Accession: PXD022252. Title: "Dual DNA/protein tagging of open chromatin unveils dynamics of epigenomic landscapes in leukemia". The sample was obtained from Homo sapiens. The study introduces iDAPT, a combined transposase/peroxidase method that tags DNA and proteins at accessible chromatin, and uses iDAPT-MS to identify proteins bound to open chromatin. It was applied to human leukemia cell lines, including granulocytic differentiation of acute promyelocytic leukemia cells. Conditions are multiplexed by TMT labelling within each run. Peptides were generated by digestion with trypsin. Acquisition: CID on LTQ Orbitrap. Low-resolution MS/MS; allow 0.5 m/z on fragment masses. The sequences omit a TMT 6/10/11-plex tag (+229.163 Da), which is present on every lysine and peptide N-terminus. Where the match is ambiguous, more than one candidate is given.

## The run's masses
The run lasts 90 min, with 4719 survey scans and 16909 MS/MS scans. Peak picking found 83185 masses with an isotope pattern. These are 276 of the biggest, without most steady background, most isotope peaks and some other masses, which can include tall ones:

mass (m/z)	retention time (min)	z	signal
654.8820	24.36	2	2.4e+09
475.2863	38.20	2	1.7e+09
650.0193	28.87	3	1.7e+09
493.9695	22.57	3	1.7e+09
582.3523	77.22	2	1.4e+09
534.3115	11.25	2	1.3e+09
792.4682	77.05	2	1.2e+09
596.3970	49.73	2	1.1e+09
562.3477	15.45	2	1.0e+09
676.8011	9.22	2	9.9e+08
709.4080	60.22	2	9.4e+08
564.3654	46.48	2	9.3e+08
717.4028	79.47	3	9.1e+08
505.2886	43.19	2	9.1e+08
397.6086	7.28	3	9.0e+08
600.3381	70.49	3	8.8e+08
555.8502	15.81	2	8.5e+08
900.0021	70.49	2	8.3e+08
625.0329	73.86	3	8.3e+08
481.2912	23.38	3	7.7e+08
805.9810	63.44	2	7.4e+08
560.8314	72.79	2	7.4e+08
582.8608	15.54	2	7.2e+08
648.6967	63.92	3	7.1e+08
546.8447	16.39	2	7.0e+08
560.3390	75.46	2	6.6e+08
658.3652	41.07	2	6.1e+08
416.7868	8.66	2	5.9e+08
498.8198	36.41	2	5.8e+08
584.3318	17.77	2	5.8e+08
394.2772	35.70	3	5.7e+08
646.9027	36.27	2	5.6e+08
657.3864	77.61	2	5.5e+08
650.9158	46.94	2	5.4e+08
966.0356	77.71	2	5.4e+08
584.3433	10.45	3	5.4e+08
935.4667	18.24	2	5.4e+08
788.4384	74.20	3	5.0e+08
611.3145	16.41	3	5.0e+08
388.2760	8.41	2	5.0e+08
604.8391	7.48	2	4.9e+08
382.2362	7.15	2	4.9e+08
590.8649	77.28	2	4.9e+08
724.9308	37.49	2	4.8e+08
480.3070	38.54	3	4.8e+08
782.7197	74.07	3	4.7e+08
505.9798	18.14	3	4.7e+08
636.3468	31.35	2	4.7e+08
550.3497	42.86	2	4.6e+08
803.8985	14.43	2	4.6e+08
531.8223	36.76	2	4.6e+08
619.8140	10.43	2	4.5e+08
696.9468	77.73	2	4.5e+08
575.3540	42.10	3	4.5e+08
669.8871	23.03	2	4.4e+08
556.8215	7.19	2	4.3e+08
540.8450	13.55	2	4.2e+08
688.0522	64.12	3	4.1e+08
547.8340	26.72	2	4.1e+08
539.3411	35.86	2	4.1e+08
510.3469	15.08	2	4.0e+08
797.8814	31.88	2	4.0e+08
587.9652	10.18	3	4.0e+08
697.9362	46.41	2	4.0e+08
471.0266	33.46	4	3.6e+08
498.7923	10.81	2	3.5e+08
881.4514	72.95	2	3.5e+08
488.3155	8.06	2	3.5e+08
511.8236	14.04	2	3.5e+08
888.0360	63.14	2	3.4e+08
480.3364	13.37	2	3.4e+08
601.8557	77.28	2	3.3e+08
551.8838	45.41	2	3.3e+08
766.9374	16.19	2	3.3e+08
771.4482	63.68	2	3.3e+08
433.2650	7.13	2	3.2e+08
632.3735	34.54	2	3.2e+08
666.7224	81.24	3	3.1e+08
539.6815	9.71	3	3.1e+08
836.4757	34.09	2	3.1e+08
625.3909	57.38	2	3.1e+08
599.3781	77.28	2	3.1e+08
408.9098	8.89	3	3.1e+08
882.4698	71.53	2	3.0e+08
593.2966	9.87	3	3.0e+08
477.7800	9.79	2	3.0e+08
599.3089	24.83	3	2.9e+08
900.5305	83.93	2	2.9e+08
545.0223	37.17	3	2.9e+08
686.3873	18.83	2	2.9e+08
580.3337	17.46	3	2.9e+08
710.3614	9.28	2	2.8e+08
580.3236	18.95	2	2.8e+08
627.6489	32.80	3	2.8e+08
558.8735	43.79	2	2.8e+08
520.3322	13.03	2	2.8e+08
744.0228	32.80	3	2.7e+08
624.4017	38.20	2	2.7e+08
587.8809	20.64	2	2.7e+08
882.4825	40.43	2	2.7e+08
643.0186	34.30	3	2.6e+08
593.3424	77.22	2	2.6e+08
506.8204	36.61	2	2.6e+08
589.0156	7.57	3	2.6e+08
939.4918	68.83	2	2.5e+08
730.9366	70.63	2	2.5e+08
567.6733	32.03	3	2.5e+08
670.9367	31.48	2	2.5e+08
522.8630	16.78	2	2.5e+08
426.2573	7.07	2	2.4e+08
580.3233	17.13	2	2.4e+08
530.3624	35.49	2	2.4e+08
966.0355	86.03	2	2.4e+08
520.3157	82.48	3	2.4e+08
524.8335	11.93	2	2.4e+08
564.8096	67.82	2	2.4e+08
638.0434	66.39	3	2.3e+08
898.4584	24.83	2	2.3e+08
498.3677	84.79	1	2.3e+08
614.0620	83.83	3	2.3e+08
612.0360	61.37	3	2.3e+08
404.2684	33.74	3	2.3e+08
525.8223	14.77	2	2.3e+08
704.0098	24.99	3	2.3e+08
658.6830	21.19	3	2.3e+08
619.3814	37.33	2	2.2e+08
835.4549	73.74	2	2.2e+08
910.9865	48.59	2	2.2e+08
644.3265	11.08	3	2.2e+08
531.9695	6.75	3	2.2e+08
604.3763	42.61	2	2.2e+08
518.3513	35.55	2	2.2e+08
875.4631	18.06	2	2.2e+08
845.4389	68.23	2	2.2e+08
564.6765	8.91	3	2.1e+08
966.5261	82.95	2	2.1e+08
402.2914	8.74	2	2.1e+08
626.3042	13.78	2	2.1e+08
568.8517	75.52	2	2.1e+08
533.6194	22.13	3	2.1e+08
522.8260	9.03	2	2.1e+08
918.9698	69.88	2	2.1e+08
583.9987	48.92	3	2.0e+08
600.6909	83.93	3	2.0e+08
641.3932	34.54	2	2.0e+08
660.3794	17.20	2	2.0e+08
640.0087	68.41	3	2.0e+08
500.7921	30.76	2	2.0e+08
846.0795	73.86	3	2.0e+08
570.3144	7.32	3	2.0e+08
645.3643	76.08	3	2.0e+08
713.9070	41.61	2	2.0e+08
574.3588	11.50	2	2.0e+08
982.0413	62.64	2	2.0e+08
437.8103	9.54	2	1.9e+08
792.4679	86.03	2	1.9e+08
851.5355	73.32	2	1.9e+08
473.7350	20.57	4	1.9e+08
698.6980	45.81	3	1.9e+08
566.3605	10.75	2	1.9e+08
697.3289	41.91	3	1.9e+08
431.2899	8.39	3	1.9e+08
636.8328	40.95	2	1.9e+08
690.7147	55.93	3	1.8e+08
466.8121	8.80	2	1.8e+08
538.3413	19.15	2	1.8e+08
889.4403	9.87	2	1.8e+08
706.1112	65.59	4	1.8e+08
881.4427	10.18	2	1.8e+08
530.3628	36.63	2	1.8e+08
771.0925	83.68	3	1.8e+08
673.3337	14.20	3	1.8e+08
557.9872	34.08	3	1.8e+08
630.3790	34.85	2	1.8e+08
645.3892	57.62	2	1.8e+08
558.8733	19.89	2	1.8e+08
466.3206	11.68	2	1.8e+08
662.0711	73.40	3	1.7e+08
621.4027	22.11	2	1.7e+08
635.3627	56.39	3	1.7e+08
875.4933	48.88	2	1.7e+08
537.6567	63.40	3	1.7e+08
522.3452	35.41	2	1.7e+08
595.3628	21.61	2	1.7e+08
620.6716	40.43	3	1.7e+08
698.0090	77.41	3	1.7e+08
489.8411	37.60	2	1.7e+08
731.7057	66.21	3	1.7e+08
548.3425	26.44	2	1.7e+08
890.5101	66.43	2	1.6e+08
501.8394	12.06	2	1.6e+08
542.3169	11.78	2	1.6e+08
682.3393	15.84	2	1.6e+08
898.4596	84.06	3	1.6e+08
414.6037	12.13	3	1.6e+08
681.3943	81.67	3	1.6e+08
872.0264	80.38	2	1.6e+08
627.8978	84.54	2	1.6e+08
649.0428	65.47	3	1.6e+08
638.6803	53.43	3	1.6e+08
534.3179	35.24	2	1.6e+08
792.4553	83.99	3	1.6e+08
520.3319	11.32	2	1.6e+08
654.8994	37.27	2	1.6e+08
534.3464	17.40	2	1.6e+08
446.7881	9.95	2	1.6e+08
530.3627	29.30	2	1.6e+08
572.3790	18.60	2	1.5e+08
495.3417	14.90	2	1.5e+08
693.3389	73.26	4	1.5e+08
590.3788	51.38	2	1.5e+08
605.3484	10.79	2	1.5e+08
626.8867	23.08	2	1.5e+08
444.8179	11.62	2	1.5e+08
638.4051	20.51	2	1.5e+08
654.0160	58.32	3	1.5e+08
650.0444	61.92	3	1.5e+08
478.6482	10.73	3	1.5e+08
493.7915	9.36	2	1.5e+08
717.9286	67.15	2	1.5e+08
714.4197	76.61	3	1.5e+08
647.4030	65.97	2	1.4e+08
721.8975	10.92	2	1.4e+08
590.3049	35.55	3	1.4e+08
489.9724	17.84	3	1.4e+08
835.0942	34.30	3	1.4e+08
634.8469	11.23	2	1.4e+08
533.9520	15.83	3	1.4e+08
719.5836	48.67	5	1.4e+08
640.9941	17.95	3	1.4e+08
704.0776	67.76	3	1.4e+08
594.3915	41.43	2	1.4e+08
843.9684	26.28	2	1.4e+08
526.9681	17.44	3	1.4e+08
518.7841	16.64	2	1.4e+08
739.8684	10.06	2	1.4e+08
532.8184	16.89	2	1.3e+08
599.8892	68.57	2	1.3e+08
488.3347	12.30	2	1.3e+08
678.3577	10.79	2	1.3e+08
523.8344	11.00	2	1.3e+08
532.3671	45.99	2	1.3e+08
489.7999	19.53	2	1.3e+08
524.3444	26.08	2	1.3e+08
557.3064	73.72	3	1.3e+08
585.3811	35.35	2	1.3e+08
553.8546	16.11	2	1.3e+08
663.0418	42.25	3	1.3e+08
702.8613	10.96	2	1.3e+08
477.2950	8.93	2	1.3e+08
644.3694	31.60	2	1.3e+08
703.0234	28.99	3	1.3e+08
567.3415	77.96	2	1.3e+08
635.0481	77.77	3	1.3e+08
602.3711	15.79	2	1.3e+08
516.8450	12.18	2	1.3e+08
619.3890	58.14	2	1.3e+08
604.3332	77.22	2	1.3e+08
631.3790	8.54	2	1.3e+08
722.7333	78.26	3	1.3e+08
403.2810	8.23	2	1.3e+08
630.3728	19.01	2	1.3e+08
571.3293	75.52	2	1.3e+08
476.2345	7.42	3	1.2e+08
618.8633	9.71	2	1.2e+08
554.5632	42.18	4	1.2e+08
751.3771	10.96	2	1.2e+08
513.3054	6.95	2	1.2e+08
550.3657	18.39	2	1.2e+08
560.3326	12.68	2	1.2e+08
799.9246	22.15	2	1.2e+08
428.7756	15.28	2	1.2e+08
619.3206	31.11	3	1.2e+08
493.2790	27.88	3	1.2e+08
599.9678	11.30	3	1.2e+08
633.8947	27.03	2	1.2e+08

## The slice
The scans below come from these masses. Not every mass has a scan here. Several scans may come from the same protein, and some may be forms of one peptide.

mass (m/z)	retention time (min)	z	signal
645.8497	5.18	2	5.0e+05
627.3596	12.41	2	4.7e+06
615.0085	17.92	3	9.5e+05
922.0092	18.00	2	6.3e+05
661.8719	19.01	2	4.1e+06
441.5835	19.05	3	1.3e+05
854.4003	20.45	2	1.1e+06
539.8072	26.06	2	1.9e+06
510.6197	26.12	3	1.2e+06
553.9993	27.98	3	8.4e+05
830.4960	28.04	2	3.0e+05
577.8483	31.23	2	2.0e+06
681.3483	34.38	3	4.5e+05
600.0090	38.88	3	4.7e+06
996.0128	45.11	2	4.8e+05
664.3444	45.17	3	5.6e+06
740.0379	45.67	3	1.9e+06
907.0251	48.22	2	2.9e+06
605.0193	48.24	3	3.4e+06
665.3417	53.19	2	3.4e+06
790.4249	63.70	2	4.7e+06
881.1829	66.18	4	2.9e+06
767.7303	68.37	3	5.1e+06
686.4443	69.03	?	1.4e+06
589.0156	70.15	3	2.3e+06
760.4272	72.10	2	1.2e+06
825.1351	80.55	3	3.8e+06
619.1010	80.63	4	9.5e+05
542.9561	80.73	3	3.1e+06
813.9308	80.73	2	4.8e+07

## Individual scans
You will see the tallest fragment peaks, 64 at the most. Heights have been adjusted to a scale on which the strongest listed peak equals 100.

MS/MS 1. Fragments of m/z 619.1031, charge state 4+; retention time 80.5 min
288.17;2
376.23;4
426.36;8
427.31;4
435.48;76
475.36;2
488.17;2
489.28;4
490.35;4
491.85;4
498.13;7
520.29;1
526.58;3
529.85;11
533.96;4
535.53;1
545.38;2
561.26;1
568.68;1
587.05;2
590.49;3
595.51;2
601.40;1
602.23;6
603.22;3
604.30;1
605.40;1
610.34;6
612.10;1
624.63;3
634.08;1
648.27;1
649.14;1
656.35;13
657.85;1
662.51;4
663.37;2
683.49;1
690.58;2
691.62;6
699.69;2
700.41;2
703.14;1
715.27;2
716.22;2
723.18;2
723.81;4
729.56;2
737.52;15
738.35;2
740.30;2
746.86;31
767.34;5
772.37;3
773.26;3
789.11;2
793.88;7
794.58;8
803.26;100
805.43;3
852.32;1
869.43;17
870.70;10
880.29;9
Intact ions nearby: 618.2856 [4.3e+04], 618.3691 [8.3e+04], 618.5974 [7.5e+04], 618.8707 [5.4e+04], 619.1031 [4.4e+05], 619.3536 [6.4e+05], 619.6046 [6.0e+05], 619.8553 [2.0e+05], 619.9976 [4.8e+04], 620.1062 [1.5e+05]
Candidate sequences:
#1 VDAVLVTHPGADSLPGLNSLLR [0.90]
Source protein: Microtubule-associated protein 1S (MAP1S, Q66K74)
Explained peaks: {"b14^2": 803.26, "y8^2": 435.48, "b13^2": 746.86, "y8": 869.43, "b13-H2O^2": 737.52, "b16^2": 880.29, "b2-H2O or y8-H2O^2": 426.36, "y5": 602.23, "y7": 772.37, "y5 M+1": 603.22, "y4": 488.17}

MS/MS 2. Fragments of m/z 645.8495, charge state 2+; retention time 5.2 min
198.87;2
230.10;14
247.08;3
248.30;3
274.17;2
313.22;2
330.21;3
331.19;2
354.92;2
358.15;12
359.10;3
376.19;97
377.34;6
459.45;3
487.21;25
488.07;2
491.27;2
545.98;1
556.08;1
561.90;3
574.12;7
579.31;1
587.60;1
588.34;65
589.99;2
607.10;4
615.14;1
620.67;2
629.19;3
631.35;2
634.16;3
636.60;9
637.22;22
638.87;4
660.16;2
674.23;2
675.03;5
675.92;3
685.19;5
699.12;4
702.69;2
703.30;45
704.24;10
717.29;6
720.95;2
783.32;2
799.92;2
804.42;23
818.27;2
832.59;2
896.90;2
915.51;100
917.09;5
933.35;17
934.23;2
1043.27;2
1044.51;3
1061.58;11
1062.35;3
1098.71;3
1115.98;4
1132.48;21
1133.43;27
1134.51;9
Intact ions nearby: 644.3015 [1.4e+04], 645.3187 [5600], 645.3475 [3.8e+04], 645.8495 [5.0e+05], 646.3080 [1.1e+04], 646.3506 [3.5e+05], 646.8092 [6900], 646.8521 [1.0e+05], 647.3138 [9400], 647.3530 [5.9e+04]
Candidate sequences:
#1 QESEPDK [0.95]
Source protein: Zinc finger MYM-type protein 4 (ZMYM4, Q5VZL5)
Explained peaks: {"b6": 915.51, "y1": 376.19, "y3": 588.34, "b4": 703.30, "b2": 487.21, "y5": 804.42, "y6": 933.35, "b1": 358.15, "b4 M+1": 704.24, "parent-H2O^2": 636.60, "b3": 574.12, "y1 M+1": 377.34, "y4": 717.29, "b4-H2O": 685.19, "a1": 330.21, "b2 M+1": 488.07, "y2": 491.27, "y6 M+1": 934.23}

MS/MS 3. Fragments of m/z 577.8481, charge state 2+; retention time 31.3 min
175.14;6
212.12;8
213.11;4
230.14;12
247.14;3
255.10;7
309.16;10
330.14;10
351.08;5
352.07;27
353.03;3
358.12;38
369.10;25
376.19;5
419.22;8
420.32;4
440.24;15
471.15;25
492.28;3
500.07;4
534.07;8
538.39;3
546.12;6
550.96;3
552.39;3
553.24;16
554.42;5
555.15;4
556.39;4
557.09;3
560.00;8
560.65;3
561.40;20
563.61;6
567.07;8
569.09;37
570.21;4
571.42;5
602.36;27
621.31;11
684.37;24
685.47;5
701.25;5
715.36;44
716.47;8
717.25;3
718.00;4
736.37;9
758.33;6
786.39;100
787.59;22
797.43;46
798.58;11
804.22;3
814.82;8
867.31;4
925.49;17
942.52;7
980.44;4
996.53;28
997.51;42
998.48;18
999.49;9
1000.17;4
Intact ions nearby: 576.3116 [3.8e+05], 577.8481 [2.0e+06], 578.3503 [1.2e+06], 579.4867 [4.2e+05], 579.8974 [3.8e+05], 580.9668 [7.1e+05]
Candidate sequences:
#1 QLMLAPPR [0.99]
Source protein: CCR4-NOT transcription complex subunit 11 (CNOT11, Q9UKZ1)
Explained peaks: {"b5": 786.39, "y7": 797.43, "b4": 715.36, "b1": 358.12, "parent-H2O^2": 569.09, "y3-NH3": 352.07, "b3": 602.36, "b2": 471.15, "y3": 369.10, "y6": 684.37, "b5 M+1": 787.59, "y5": 553.24, "y4": 440.24, "y7 M+1": 798.58, "a1": 330.14, "b4 M+1": 716.47, "y2-NH3": 255.10, "y1": 175.14, "y3-H2O": 351.08, "y5 M+1": 554.42, "y6 M+1": 685.47, "b7": 980.44, "y3-NH3 M+1": 353.03}

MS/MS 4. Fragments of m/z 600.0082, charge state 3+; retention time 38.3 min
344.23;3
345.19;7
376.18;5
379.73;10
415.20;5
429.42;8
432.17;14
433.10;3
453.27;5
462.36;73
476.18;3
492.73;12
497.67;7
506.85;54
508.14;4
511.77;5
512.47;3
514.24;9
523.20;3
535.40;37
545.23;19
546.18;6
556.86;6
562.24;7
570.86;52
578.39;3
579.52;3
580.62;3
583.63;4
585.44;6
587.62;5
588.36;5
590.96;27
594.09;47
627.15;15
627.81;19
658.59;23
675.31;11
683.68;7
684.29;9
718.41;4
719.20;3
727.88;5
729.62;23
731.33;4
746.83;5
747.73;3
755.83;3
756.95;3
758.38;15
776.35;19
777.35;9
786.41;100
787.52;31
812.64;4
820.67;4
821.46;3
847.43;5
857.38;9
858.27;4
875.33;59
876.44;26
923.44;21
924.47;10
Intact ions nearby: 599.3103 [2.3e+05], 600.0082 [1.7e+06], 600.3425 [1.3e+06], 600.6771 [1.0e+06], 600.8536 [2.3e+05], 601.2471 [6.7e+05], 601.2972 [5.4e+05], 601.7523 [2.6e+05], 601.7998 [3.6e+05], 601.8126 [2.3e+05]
Candidate sequences:
#1 NYPATVHGALLSGLR [0.99]
Source protein: Lysine-specific histone demethylase 1A (KDM1A, O60341)
Explained peaks: {"y8": 786.41, "y9^2": 462.36, "b6": 875.33, "b7^2": 506.85, "b9^2": 570.86, "parent-H2O^3": 594.09, "b8^2": 535.40, "y8 M+1": 787.52, "b6 M+1": 876.44, "y9": 923.44, "y5": 545.23, "b10^2": 627.81, "b5": 776.35, "b5-H2O": 758.38, "y4": 432.17, "b4": 675.31, "y9 M+1": 924.47, "b6-H2O": 857.38, "b5 M+1": 777.35, "b11^2": 684.29, "y3": 345.19, "y5 M+1": 546.18, "y10^2": 511.77, "y4-NH3": 415.20, "b6-H2O M+1": 858.27, "y4 M+1": 433.10, "b13^2": 755.83, "b1": 344.23}

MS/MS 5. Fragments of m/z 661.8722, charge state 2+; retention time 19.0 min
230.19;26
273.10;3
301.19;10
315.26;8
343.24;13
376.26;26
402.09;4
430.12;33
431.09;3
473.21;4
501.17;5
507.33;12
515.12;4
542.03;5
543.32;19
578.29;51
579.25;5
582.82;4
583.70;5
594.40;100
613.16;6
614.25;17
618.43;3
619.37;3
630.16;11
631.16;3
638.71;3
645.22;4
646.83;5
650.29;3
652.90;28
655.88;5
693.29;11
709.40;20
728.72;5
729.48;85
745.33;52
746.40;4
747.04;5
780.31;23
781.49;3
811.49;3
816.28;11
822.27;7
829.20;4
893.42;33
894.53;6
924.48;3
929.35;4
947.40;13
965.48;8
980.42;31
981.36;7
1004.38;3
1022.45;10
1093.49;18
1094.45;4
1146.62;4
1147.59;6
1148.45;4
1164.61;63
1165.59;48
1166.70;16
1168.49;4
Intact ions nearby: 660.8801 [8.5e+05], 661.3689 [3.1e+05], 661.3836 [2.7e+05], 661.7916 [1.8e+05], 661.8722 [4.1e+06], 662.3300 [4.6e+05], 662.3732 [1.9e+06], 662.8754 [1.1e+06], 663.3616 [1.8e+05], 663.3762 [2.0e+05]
Candidate sequences:
#1 AELADSMK [0.95]
Source protein: Isoform 4 of Microtubule-associated protein 4 (MAP4, P27816-4)
Explained peaks: {"y3": 594.40, "b5": 729.48, "b2": 430.12, "y6": 893.42, "parent-H2O^2": 652.90, "y1": 376.26, "y5": 780.31, "y4": 709.40, "b3": 543.32, "b4": 614.25, "b7": 947.40, "y2": 507.33, "b6": 816.28, "y7": 1022.45, "b1": 301.19, "y6 M+1": 894.53, "b7-H2O": 929.35, "a2": 402.09, "b2 M+1": 431.09, "y7-H2O": 1004.38, "y5 M+1": 781.49, "a1": 273.10}

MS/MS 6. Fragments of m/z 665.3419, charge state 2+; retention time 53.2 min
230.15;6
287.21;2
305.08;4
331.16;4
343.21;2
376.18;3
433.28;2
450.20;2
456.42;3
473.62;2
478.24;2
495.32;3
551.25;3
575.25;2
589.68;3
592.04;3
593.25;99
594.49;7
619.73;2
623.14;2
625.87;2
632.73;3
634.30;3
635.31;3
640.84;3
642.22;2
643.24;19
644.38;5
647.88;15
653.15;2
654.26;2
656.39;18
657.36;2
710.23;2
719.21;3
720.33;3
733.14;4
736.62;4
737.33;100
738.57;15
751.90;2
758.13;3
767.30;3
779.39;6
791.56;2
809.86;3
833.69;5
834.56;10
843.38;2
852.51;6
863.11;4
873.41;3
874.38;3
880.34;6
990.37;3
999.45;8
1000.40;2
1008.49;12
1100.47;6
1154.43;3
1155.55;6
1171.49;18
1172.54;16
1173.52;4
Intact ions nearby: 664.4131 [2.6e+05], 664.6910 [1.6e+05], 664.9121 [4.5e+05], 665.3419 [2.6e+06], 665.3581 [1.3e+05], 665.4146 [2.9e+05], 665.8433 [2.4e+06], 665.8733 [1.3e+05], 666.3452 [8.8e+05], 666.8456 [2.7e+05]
Candidate sequences:
#1 TFDWTQFR [0.99]
Source protein: Chromodomain-helicase-DNA-binding protein 6 (CHD6, Q8TD26)
Explained peaks: {"y5": 737.33, "b3": 593.25, "parent-H2O^2": 656.39, "b6": 1008.49, "y7": 999.45, "b7": 1155.55, "b4": 779.39, "b5": 880.34, "y2-NH3": 305.08, "b1": 331.16, "y4": 551.25, "b6-H2O": 990.37, "b2": 478.24, "y3-NH3": 433.28, "y7 M+1": 1000.40, "b3-H2O": 575.25}

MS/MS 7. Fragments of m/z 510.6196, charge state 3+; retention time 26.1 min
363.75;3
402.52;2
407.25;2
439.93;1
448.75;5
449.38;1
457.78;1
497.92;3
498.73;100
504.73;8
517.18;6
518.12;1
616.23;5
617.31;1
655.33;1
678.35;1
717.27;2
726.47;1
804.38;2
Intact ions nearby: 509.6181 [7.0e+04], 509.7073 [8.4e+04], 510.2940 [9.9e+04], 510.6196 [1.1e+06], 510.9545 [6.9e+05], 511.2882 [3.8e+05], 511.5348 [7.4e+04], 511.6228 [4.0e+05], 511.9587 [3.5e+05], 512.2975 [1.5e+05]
Candidate sequences:
#1 TLPNASTVDNIR [0.90]
Source protein: DNA mismatch repair protein Mlh1 (MLH1, P40692)
Explained peaks: {"b8-H2O^2": 498.73, "parent-H2O^3": 504.73, "y4": 517.18, "b7-H2O^2": 448.75, "y5": 616.23, "b5^2": 363.75, "y6": 717.27, "y7": 804.38, "y5 M+1": 617.31, "y4 M+1": 518.12}

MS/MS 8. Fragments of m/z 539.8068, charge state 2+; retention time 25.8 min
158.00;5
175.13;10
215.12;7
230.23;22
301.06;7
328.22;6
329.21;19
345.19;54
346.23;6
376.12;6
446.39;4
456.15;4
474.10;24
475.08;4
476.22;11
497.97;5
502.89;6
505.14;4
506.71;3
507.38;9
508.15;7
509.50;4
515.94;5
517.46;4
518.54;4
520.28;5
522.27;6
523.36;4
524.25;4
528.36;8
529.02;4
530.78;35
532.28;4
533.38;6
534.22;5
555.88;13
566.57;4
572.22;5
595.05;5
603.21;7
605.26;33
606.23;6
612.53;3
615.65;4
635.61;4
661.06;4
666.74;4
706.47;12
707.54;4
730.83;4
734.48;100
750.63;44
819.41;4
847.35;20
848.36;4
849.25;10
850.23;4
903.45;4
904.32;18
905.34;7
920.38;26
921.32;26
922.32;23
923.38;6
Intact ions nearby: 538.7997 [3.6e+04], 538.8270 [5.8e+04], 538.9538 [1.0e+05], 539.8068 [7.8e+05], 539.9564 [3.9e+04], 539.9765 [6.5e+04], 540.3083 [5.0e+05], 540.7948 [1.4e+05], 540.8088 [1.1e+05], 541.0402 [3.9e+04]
Candidate sequences:
#1 VFEEIGR [0.99]
Source protein: Peroxisomal multifunctional enzyme type 2 (HSD17B4, P51659)
Explained peaks: {"b4": 734.48, "y3": 345.19, "parent-H2O^2": 530.78, "b3": 605.26, "y4": 474.10, "b5": 847.35, "b1": 329.21, "b6": 904.32, "b2": 476.22, "y1": 175.13, "b6 M+1": 905.34, "y2-NH3": 215.12, "y5": 603.21, "a1": 301.06, "b3 M+1": 606.23, "y1-NH3": 158.00, "y4-H2O": 456.15, "a5": 819.41, "y4 M+1": 475.08, "b5 M+1": 848.36}

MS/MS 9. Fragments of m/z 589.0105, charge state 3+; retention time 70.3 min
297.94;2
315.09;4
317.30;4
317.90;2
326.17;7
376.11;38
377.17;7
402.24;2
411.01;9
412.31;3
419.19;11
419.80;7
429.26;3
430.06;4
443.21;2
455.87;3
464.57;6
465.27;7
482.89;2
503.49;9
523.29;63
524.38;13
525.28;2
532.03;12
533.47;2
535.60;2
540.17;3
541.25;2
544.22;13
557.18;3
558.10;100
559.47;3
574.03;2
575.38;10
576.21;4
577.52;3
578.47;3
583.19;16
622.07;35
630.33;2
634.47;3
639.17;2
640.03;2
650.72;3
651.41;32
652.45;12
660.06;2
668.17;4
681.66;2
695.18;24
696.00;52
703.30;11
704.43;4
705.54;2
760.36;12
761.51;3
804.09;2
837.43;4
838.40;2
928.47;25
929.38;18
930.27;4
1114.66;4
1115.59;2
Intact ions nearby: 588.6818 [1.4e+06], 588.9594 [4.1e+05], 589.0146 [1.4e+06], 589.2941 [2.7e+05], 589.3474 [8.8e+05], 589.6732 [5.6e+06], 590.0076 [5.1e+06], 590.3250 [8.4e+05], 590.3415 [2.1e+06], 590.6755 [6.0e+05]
Candidate sequences:
#1 VFVQGPAWQFK [0.99]
Source protein: Parafibromin (CDC73, Q6P1J9)
Explained peaks: {"b8^2": 558.10, "y2": 523.29, "y1": 376.11, "b9^2": 622.07, "y3": 651.41, "b7": 928.47, "b10^2": 695.18, "b7 M+1": 929.38, "parent-H2O^3": 583.19, "y2 M+1": 524.38, "b5": 760.36, "y3 M+1": 652.45, "y7^2": 532.03, "y4^2": 419.19, "b4": 703.30, "b3": 575.38, "y6^2": 503.49, "y1 M+1": 377.17, "y3^2": 326.17, "b4 M+1": 704.43, "b8": 1114.66, "y4": 837.43, "b3 M+1": 576.21, "b6^2": 429.26, "b5 M+1": 761.51, "y4 M+1": 838.40, "b8 M+1": 1115.59}

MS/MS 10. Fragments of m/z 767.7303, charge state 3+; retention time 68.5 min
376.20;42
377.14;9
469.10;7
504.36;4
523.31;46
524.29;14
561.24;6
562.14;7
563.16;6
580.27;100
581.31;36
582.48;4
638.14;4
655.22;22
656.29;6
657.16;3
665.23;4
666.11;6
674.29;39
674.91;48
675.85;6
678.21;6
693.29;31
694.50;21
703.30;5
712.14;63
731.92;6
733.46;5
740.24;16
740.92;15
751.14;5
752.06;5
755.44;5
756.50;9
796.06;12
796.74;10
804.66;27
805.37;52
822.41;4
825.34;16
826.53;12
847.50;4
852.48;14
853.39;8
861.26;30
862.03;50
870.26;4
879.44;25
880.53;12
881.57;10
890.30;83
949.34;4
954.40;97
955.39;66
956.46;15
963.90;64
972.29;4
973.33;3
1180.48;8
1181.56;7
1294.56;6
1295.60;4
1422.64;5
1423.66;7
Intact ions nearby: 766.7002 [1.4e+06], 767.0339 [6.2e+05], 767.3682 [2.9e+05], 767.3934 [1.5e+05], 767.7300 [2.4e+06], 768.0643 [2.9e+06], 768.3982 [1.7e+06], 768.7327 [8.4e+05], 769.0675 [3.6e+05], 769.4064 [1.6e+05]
Candidate sequences:
#1 GLYDFEPENQGELGFK [0.99]
Source protein: Endophilin-A3 (SH3GL3, Q99963)
Explained peaks: {"y3": 580.27, "b6": 954.40, "b14^2": 890.30, "b6 M+1": 955.39, "b15^2": 963.90, "b10^2": 712.14, "y2": 523.31, "y1": 376.20, "y10^2": 674.29, "y3 M+1": 581.31, "y4": 693.29, "b13^2": 861.26, "b12^2": 804.66, "y6": 879.44, "b11^2": 740.24, "b5": 825.34, "y2 M+1": 524.29, "b13-H2O^2": 852.48, "y6 M+1": 880.53, "b12-H2O^2": 796.06, "y1 M+1": 377.14, "b8": 1180.48, "b8 M+1": 1181.56, "y8^2": 561.24, "b9": 1294.56, "b4": 678.21, "b10": 1422.64, "y5": 822.41, "y7^2": 504.36, "b9 M+1": 1295.60}

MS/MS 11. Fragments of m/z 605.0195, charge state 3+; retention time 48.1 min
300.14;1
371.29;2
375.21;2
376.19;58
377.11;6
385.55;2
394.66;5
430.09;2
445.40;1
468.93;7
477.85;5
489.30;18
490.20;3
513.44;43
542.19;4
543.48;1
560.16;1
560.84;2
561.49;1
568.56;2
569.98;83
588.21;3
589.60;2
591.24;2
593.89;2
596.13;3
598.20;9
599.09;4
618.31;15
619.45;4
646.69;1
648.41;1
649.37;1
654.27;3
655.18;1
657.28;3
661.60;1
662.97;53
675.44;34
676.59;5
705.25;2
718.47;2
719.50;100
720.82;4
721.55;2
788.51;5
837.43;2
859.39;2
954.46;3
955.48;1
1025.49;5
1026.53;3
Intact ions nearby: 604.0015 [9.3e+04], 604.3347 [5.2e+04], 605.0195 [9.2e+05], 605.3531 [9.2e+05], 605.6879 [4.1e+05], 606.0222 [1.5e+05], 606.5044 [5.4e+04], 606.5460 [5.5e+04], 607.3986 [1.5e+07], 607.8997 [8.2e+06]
Candidate sequences:
#1 NPTPESVAIGELK [0.99]
Source protein: Rho GTPase-activating protein 19 (ARHGAP19, Q14CB8)
Explained peaks: {"b12^2": 719.50, "b9^2": 569.98, "y1": 376.19, "b11^2": 662.97, "b8^2": 513.44, "y4": 675.44, "y2": 489.30, "y3": 618.31, "b10^2": 598.20, "y1 M+1": 377.11, "b8": 1025.49, "y5": 788.51, "y4 M+1": 676.59, "b7^2": 477.85, "y5^2": 394.66, "b3": 542.19, "y3 M+1": 619.45, "y4-H2O": 657.28, "b8 M+1": 1026.53, "y2 M+1": 490.20, "b7": 954.46, "y6": 859.39, "b7 M+1": 955.48}

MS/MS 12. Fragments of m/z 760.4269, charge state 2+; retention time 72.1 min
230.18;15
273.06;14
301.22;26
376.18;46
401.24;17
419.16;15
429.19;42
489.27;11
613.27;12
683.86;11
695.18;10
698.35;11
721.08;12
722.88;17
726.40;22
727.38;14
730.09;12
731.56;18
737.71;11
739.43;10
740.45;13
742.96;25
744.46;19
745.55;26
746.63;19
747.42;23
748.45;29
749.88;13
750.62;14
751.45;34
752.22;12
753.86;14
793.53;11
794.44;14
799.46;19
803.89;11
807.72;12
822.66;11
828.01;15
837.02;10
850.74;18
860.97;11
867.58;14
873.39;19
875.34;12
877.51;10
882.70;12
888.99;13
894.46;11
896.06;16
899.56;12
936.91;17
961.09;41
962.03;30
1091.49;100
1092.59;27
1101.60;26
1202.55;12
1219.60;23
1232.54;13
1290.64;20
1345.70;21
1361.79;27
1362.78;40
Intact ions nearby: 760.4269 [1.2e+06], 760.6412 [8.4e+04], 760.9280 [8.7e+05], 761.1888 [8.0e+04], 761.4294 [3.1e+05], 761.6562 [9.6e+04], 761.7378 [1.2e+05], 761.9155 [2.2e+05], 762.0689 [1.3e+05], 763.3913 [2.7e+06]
Candidate sequences:
#1 AQPSLFVEMLR [0.99]
Source protein: Phosphorylase b kinase regulatory subunit alpha, liver isoform (PHKA2, P46019)
Explained peaks: {"y9": 1091.49, "b2": 429.19, "parent-H2O^2": 751.45, "y9 M+1": 1092.59, "b1": 301.22, "b8": 1101.60, "y10": 1219.60, "b5": 726.40, "b10": 1345.70, "b6": 873.39, "a2 or y3-H2O": 401.24, "y3": 419.16, "y6": 794.44, "b9": 1232.54, "b4": 613.27, "y10-NH3": 1202.55, "a5": 698.35}

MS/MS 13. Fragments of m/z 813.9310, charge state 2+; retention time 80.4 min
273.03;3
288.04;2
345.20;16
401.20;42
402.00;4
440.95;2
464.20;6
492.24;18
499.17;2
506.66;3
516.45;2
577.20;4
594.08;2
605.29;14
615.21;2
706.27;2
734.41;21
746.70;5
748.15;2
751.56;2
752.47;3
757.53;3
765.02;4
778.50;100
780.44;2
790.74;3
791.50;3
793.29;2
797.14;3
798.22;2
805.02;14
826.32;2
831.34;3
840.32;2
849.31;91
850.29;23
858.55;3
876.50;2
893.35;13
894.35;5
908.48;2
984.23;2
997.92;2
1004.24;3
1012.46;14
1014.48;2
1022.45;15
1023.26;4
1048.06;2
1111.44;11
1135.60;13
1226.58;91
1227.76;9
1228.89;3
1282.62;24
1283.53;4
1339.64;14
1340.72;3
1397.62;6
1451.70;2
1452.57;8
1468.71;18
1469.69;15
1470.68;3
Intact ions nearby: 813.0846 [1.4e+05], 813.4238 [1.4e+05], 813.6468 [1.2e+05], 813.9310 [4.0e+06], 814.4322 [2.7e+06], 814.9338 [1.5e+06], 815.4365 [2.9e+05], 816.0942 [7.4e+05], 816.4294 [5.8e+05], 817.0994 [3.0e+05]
Candidate sequences:
#1 DFIEDYVDILR [0.99]
Source protein: Bromodomain adjacent to zinc finger domain protein 1A (BAZ1A, Q9NRL2)
Explained peaks: {"y6": 778.50, "b8": 1226.58, "b5": 849.31, "y3": 401.20, "y10": 1282.62, "b5 M+1": 850.29, "b4": 734.41, "b2": 492.24, "b1": 345.20, "y8": 1022.45, "b9": 1339.64, "b3": 605.29, "b6": 1012.46, "parent-H2O^2": 805.02, "y9": 1135.60, "y7": 893.35, "b7": 1111.44, "b8 M+1": 1227.76, "b10": 1452.57, "a2": 464.20, "y7 M+1": 894.35, "y3 M+1": 402.00, "y10 M+1": 1283.53, "y8 M+1": 1023.26, "b9 M+1": 1340.72, "b5-H2O": 831.34, "a4": 706.27, "y5": 615.21, "y2": 288.04, "y4-NH3": 499.17, "y7-NH3": 876.50}

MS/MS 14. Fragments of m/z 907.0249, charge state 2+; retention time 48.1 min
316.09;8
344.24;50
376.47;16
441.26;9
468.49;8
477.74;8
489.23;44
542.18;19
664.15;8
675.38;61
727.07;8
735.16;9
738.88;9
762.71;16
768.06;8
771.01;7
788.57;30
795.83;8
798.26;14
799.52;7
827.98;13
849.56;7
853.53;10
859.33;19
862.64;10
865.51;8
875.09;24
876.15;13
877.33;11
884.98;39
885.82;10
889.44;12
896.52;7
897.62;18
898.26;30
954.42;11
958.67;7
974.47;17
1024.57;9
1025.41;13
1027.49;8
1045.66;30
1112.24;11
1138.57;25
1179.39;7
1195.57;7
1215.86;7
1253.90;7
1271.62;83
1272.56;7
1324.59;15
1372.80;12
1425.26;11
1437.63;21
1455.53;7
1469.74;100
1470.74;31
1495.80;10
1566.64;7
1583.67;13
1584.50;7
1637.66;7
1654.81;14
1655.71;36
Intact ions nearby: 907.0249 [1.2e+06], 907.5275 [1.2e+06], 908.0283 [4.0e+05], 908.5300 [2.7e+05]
The same neutral mass as scan 11, at another charge and at about the same time. The peaks in common include that scan's b3, b7, b8, y2, y4, y5 and y6.
Candidate sequences:
#1 NPTPESVAIGELK [0.99]
Source protein: Rho GTPase-activating protein 19 (ARHGAP19, Q14CB8)
Explained peaks: {"y12": 1469.74, "y10": 1271.62, "y4": 675.38, "b1": 344.24, "y2": 489.23, "y12 M+1": 1470.74, "parent-H2O^2": 898.26, "y5": 788.57, "y8": 1045.66, "b9": 1138.57, "b12": 1437.63, "y6": 859.33, "b3": 542.18, "b11": 1324.59, "b8": 1025.41, "y11": 1372.80, "b7": 954.42, "b2": 441.26, "a1": 316.09, "y8-H2O": 1027.49, "b10": 1195.57, "y10 M+1": 1272.56, "y7": 958.67}

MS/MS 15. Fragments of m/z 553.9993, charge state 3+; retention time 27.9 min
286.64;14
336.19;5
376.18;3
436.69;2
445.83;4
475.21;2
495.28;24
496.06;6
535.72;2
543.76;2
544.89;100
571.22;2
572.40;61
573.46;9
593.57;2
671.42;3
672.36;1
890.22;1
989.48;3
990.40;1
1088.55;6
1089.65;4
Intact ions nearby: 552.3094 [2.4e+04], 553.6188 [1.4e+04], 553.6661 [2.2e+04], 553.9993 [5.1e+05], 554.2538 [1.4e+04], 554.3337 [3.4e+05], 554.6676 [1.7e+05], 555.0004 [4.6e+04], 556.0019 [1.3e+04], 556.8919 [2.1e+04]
Candidate sequences:
#1 NM(ox)VQTAVVPVK [0.99]
Source protein: Nuclear inhibitor of protein phosphatase 1 (PPP1R8, Q12972)
Explained peaks: {"b8^2": 544.89, "y3": 572.40, "b7^2": 495.28, "y3^2": 286.64, "y3 M+1": 573.46, "b8": 1088.55, "y4^2": 336.19, "b6^2": 445.83, "b8 M+1": 1089.65, "y4": 671.42, "y1": 376.18, "b7": 989.48, "y4 M+1": 672.36, "b7 M+1": 990.40}

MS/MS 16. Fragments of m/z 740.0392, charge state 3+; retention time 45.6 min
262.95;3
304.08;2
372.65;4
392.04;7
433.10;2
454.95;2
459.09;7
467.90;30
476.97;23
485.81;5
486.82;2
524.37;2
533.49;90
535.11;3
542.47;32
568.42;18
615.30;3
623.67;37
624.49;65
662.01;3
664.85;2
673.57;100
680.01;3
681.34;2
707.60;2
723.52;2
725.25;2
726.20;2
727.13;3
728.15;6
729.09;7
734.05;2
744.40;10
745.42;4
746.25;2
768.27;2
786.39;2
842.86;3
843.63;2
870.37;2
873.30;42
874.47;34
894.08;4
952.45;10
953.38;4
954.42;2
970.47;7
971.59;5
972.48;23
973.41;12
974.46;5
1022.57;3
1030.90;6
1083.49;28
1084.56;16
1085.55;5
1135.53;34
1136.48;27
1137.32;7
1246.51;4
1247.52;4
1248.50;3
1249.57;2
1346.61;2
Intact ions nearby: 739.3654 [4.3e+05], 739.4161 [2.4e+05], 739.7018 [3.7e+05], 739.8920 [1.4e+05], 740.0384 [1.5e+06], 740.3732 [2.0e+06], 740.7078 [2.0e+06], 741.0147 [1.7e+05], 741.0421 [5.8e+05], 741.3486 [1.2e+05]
Candidate sequences:
#1 DGGPPDTTIYVEPITEER [0.99]
Source protein: Chromodomain-helicase-DNA-binding protein 6 (CHD6, Q8TD26)
Explained peaks: {"b11^2": 673.57, "b9-H2O^2": 533.49, "y7": 873.30, "b10^2": 623.67, "y9": 1135.53, "b9^2": 542.47, "b9": 1083.49, "y9 M+1": 1136.48, "y8": 972.48, "y9^2": 568.42, "b9 M+1": 1084.56, "y8 M+1": 973.41, "y6": 744.40, "b8-H2O": 952.45, "b8": 970.47, "b3": 459.09, "b8 M+1": 971.59, "y6^2": 372.65, "b8-H2O M+1": 953.38, "y6 M+1": 745.42, "b10": 1246.51, "b14^2": 842.86, "b17^2": 1022.57, "y2": 304.08, "b13^2": 786.39, "b6": 768.27, "y3": 433.10}

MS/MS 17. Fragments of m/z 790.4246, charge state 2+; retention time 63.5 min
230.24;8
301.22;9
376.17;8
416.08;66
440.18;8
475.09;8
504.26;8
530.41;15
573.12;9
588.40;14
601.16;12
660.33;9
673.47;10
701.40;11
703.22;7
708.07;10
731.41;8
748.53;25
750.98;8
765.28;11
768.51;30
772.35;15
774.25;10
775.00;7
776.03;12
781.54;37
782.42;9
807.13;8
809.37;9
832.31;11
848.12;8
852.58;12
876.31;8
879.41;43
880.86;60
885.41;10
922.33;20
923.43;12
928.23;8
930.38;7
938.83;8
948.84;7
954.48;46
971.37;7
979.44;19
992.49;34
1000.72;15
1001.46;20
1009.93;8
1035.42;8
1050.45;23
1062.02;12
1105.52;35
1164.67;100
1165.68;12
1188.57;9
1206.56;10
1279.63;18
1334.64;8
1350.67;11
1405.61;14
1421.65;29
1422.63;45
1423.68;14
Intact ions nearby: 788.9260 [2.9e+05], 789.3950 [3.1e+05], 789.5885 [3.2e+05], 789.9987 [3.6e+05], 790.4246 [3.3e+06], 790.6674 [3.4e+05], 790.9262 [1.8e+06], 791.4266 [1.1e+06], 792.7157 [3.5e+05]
Candidate sequences:
#1 ADNAFMLLTQAR [0.99]
Source protein: BTB/POZ domain-containing protein 1 (BTBD1, Q9H0C5) (or a close relative)
Explained peaks: {"y10": 1164.67, "b2": 416.08, "b6": 879.41, "parent-H2O^2": 781.54, "b8": 1105.52, "b7": 992.49, "b5": 748.53, "y9": 1050.45, "y8": 979.44, "y11": 1279.63, "b3": 530.41, "b11": 1405.61, "y5": 588.40, "b4": 601.16, "y10 M+1": 1165.68, "y6": 701.40, "y7": 832.31, "b9": 1206.56, "b9-H2O": 1188.57, "b1": 301.22, "y4": 475.09, "b5-NH3": 731.41, "b10": 1334.64}

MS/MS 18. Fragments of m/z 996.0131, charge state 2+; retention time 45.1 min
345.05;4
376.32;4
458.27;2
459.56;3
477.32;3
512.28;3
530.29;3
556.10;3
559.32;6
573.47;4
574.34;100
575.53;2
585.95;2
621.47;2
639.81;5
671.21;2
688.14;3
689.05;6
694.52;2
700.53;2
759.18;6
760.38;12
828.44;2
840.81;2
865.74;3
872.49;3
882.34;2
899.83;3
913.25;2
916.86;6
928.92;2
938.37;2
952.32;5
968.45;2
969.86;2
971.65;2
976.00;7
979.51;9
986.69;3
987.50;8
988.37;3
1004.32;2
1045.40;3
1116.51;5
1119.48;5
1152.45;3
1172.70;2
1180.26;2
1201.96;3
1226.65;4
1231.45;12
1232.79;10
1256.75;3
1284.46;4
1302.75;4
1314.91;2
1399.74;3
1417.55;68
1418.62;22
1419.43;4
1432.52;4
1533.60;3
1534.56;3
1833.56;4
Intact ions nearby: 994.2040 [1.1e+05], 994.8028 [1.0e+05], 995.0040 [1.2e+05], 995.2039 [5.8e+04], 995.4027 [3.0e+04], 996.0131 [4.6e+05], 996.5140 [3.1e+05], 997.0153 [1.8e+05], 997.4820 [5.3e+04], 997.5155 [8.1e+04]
Candidate sequences:
#1 DLTEALDEDADPTK [0.99]
Source protein: Bromodomain adjacent to zinc finger domain protein 1A (BAZ1A, Q9NRL2)
Explained peaks: {"y3": 574.34, "b11": 1417.55, "b11 M+1": 1418.62, "y5": 760.38, "b9": 1231.45, "y9": 1232.79, "b3": 559.32, "y8": 1119.48, "b8": 1116.51, "b1": 345.05, "b10-H2O": 1284.46, "b10": 1302.75, "y11": 1432.52, "y1": 376.32, "y12": 1533.60, "b11-H2O": 1399.74, "y12 M+1": 1534.56, "b4": 688.14, "b6": 872.49, "y2": 477.32, "y7": 1004.32, "y3 M+1": 575.53, "b2": 458.27}

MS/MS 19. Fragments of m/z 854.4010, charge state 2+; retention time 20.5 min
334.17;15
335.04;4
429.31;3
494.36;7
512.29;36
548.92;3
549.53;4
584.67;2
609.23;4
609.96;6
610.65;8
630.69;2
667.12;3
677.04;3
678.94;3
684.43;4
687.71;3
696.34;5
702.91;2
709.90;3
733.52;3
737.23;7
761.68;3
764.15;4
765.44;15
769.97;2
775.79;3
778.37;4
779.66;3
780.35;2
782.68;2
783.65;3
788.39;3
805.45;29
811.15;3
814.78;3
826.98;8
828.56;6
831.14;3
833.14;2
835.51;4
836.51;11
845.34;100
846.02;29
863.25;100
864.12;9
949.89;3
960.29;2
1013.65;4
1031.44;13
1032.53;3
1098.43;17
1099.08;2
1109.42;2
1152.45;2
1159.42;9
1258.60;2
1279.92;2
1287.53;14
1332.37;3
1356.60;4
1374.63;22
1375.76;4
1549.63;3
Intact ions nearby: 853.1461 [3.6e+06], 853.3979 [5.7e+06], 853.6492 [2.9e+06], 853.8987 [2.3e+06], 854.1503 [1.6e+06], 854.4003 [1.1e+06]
Candidate sequences:
#1 QAT(ph)PGVPAQQSPSM [0.98]
Source protein: Lysine-specific histone demethylase 1A (KDM1A, O60341)
Explained peaks: {"b6": 863.25, "b3-H3PO4": 512.29, "parent-H3PO4^2": 805.45, "b11": 1374.63, "y11": 1098.43, "y3": 334.17, "b6-H3PO4": 765.44, "b10": 1287.53, "b8": 1031.44, "b6 M+1": 864.12, "b9": 1159.42, "b11-H2O": 1356.60, "b11 M+1": 1375.76, "b5": 764.15, "b4-H3PO4": 609.23, "y6": 677.04, "b2": 429.31, "b8 M+1": 1032.53, "y13-H2O": 1332.37, "b7": 960.29}

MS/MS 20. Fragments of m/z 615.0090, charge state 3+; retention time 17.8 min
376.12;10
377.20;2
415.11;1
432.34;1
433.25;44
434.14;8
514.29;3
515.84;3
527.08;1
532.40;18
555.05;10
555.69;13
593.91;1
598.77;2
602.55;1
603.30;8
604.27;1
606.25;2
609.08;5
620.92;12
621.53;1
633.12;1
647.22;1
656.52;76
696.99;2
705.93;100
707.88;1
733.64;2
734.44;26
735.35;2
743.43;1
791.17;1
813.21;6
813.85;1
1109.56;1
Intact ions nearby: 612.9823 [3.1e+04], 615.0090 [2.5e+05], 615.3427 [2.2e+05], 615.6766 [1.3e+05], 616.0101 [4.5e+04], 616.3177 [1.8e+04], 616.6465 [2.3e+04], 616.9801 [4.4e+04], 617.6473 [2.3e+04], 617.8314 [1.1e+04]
Candidate sequences:
#1 QPTEQPQAMAVGK [0.99]
Source protein: Unconventional myosin-IXb (MYO9B, Q13459)
Explained peaks: {"b11^2": 705.93, "b10^2": 656.52, "y2": 433.25, "y5 or b12^2": 734.44, "y3": 532.40, "b8^2": 555.69, "b9^2": 620.92, "y1": 376.12, "y4": 603.30, "y2 M+1": 434.14, "b5": 813.21, "parent-H2O^3": 609.08, "y8^2": 515.84, "y3-H2O": 514.29, "y1 M+1": 377.20, "y4 M+1": 604.27}

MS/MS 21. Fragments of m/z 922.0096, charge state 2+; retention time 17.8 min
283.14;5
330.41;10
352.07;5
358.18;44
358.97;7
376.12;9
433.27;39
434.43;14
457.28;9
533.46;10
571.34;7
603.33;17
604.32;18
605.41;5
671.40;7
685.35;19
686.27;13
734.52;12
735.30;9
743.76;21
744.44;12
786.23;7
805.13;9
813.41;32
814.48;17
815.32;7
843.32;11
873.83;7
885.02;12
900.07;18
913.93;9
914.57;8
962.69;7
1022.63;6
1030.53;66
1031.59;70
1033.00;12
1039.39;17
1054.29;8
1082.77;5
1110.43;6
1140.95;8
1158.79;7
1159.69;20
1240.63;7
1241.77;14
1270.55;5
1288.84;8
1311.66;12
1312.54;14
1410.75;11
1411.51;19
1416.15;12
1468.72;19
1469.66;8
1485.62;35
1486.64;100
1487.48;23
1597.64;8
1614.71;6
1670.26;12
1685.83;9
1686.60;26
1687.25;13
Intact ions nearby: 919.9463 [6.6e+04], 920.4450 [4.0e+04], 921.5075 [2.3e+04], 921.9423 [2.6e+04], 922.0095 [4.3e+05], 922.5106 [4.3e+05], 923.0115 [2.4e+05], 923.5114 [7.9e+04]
Same neutral mass as scan 20, in a different charge state and at about the same time. Shared peaks include scan 20's b5, y1, y2 and y4.
Candidate sequences:
#1 QPTEQPQAMAVGK [0.99]
Source protein: Unconventional myosin-IXb (MYO9B, Q13459)
Explained peaks: {"y8": 1030.53, "b1": 358.18, "y2": 433.27, "y12": 1485.62, "b5": 813.41, "y12-NH3": 1468.72, "b4": 685.35, "y4": 603.33, "b5 M+1": 814.48, "y2 M+1": 434.43, "y5 or y12-H2O^2": 734.52, "b10": 1311.66, "b11": 1410.75, "y1": 376.12, "parent-NH3^2": 913.93, "y12-NH3 M+1": 1469.66, "b9": 1240.63, "y9": 1158.79, "y10-NH3": 1270.55}

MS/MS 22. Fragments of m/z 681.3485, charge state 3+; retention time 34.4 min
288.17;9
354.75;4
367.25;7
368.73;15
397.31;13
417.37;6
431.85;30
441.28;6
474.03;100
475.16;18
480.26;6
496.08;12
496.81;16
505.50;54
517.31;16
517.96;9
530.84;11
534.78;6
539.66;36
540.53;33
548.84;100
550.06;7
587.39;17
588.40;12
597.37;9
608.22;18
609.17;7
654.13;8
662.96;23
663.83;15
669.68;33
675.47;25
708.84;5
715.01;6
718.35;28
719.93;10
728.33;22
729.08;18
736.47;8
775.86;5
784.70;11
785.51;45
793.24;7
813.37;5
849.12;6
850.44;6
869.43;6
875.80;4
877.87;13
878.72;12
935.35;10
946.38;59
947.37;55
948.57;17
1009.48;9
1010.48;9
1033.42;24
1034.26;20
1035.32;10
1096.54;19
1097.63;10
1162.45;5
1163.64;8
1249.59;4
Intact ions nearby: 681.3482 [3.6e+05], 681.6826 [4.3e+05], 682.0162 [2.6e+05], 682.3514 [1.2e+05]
Candidate sequences:
#1 HLQQGSESPMMIGELR [0.99]
Source protein: Ubiquitin carboxyl-terminal hydrolase 24 (USP24, Q9UPU5)
Explained peaks: {"y4 or y8^2": 474.03, "b8^2": 548.84, "y8": 946.38, "b7^2": 505.50, "b8-H2O^2": 539.66, "y6": 718.35, "parent-H2O^3": 675.47, "y9": 1033.42, "b10^2": 662.96, "b11^2": 728.33, "b8": 1096.54, "b3": 608.22, "y5": 587.39, "y9^2": 517.31, "b4^2": 368.73, "b5^2": 397.31, "b14^2": 877.87, "b12^2": 784.70, "b8 M+1": 1097.63, "y2": 288.17, "b7": 1009.48, "b9^2": 597.37, "b4": 736.47, "b3 M+1": 609.17, "b1": 367.25, "b5": 793.24, "b2": 480.26, "y3": 417.37, "y10": 1162.45, "b12-H2O^2": 775.86, "y13-H2O^2": 708.84, "b13^2": 813.37, "y11": 1249.59}

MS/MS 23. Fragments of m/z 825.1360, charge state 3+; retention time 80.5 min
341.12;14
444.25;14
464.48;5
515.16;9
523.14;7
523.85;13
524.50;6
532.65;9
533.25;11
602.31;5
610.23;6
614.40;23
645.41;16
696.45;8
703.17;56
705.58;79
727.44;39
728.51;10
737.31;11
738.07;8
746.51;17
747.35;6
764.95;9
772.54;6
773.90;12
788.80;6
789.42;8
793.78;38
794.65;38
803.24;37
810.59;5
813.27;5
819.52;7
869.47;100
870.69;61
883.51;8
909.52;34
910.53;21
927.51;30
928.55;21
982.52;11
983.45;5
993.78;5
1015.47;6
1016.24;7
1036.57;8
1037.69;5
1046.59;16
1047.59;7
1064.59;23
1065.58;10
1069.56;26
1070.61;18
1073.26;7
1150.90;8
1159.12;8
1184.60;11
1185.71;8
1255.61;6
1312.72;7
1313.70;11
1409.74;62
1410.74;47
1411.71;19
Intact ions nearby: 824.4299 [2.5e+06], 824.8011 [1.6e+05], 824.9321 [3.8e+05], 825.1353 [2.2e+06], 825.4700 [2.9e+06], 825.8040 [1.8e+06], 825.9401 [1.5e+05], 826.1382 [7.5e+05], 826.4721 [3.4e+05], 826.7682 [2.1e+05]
The same neutral mass as scan 1, at another charge and at about the same time. The peaks in common include that scan's b13^2, b14^2, y5, y7 and y8.
Candidate sequences:
#1 VDAVLVTHPGADSLPGLNSLLR [0.99]
Source protein: Microtubule-associated protein 1S (MAP1S, Q66K74)
Explained peaks: {"y8": 869.47, "y14^2": 705.58, "y14": 1409.74, "b12^2": 703.17, "y14 M+1": 1410.74, "b5": 727.44, "b14^2": 803.24, "b7-H2O": 909.52, "b7": 927.51, "y10": 1069.56, "b8": 1064.59, "b4": 614.40, "b7 M+1": 928.55, "b7-H2O M+1": 910.53, "y10 M+1": 1070.61, "b13^2": 746.51, "b11^2": 645.41, "b8-H2O": 1046.59, "b2": 444.25, "y15^2": 773.90, "b8^2": 533.25, "y11": 1184.60, "b13-H2O^2": 737.31, "y9": 982.52, "b5 M+1": 728.51, "b8 M+1": 1065.58, "y15-H2O^2": 764.95, "b3": 515.16, "y14-H2O^2": 696.45, "a8": 1036.57, "y11 M+1": 1185.71, "b8-H2O M+1": 1047.59, "y13": 1312.72, "y21^2": 1073.26, "y12": 1255.61, "y20^2": 1015.47, "y7": 772.54, "y5": 602.31, "y9 M+1": 983.45, "b18^2": 993.78}

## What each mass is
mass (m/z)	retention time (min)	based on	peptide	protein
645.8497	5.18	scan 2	QESEPDK	ZMYM4
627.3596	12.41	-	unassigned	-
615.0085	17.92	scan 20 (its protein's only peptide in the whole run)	QPTEQPQAMAVGK	MYO9B (rests on one peptide)
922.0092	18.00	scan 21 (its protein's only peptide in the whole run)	QPTEQPQAMAVGK	MYO9B (rests on one peptide)
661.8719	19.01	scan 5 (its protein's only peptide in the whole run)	AELADSMK	MAP4 (rests on one peptide)
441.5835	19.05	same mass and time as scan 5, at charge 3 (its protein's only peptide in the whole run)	AELADSMK	MAP4 (rests on one peptide)
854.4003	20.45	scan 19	QAT(ph)PGVPAQQSPSM	KDM1A
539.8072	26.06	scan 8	VFEEIGR	HSD17B4
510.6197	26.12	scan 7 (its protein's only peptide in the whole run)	TLPNASTVDNIR	MLH1 (rests on one peptide)
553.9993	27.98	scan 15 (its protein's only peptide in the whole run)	NM(ox)VQTAVVPVK	PPP1R8 (rests on one peptide)
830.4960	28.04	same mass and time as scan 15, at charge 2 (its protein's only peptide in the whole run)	NM(ox)VQTAVVPVK	PPP1R8 (rests on one peptide)
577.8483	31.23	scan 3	QLMLAPPR	CNOT11
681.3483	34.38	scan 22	HLQQGSESPMMIGELR	USP24
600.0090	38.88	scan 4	NYPATVHGALLSGLR	KDM1A
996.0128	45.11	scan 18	DLTEALDEDADPTK	BAZ1A
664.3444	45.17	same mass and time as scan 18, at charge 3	DLTEALDEDADPTK	BAZ1A
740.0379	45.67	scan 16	DGGPPDTTIYVEPITEER	CHD6
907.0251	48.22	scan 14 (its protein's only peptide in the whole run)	NPTPESVAIGELK	ARHGAP19 (rests on one peptide)
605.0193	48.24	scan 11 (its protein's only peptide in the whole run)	NPTPESVAIGELK	ARHGAP19 (rests on one peptide)
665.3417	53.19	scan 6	TFDWTQFR	CHD6
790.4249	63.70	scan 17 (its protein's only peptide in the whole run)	ADNAFMLLTQAR	BTBD1 (or a close relative) (rests on one peptide)
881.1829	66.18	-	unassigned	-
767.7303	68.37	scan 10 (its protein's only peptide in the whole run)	GLYDFEPENQGELGFK	SH3GL3 (rests on one peptide)
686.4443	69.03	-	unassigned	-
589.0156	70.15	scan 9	VFVQGPAWQFK	CDC73
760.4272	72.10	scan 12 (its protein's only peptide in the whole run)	AQPSLFVEMLR	PHKA2 (rests on one peptide)
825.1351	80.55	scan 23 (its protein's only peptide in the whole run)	VDAVLVTHPGADSLPGLNSLLR	MAP1S (rests on one peptide)
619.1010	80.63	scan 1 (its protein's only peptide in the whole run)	VDAVLVTHPGADSLPGLNSLLR	MAP1S (rests on one peptide)
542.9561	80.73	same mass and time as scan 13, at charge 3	DFIEDYVDILR	BAZ1A
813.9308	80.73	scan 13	DFIEDYVDILR	BAZ1A

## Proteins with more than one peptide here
- Scans 4 and 19: 2 peptides of Lysine-specific histone demethylase 1A (KDM1A, O60341). These scans cover residues 806-820 and 839-852 of its 852 residues.
- Scans 6 and 16: 2 peptides of Chromodomain-helicase-DNA-binding protein 6 (CHD6, Q8TD26). These scans cover residues 1475-1482 and 1517-1534 of its 2715 residues.
- Scans 13 and 18: 2 peptides of Bromodomain adjacent to zinc finger domain protein 1A (BAZ1A, Q9NRL2). These scans cover residues 504-517 and 632-642 of its 1556 residues.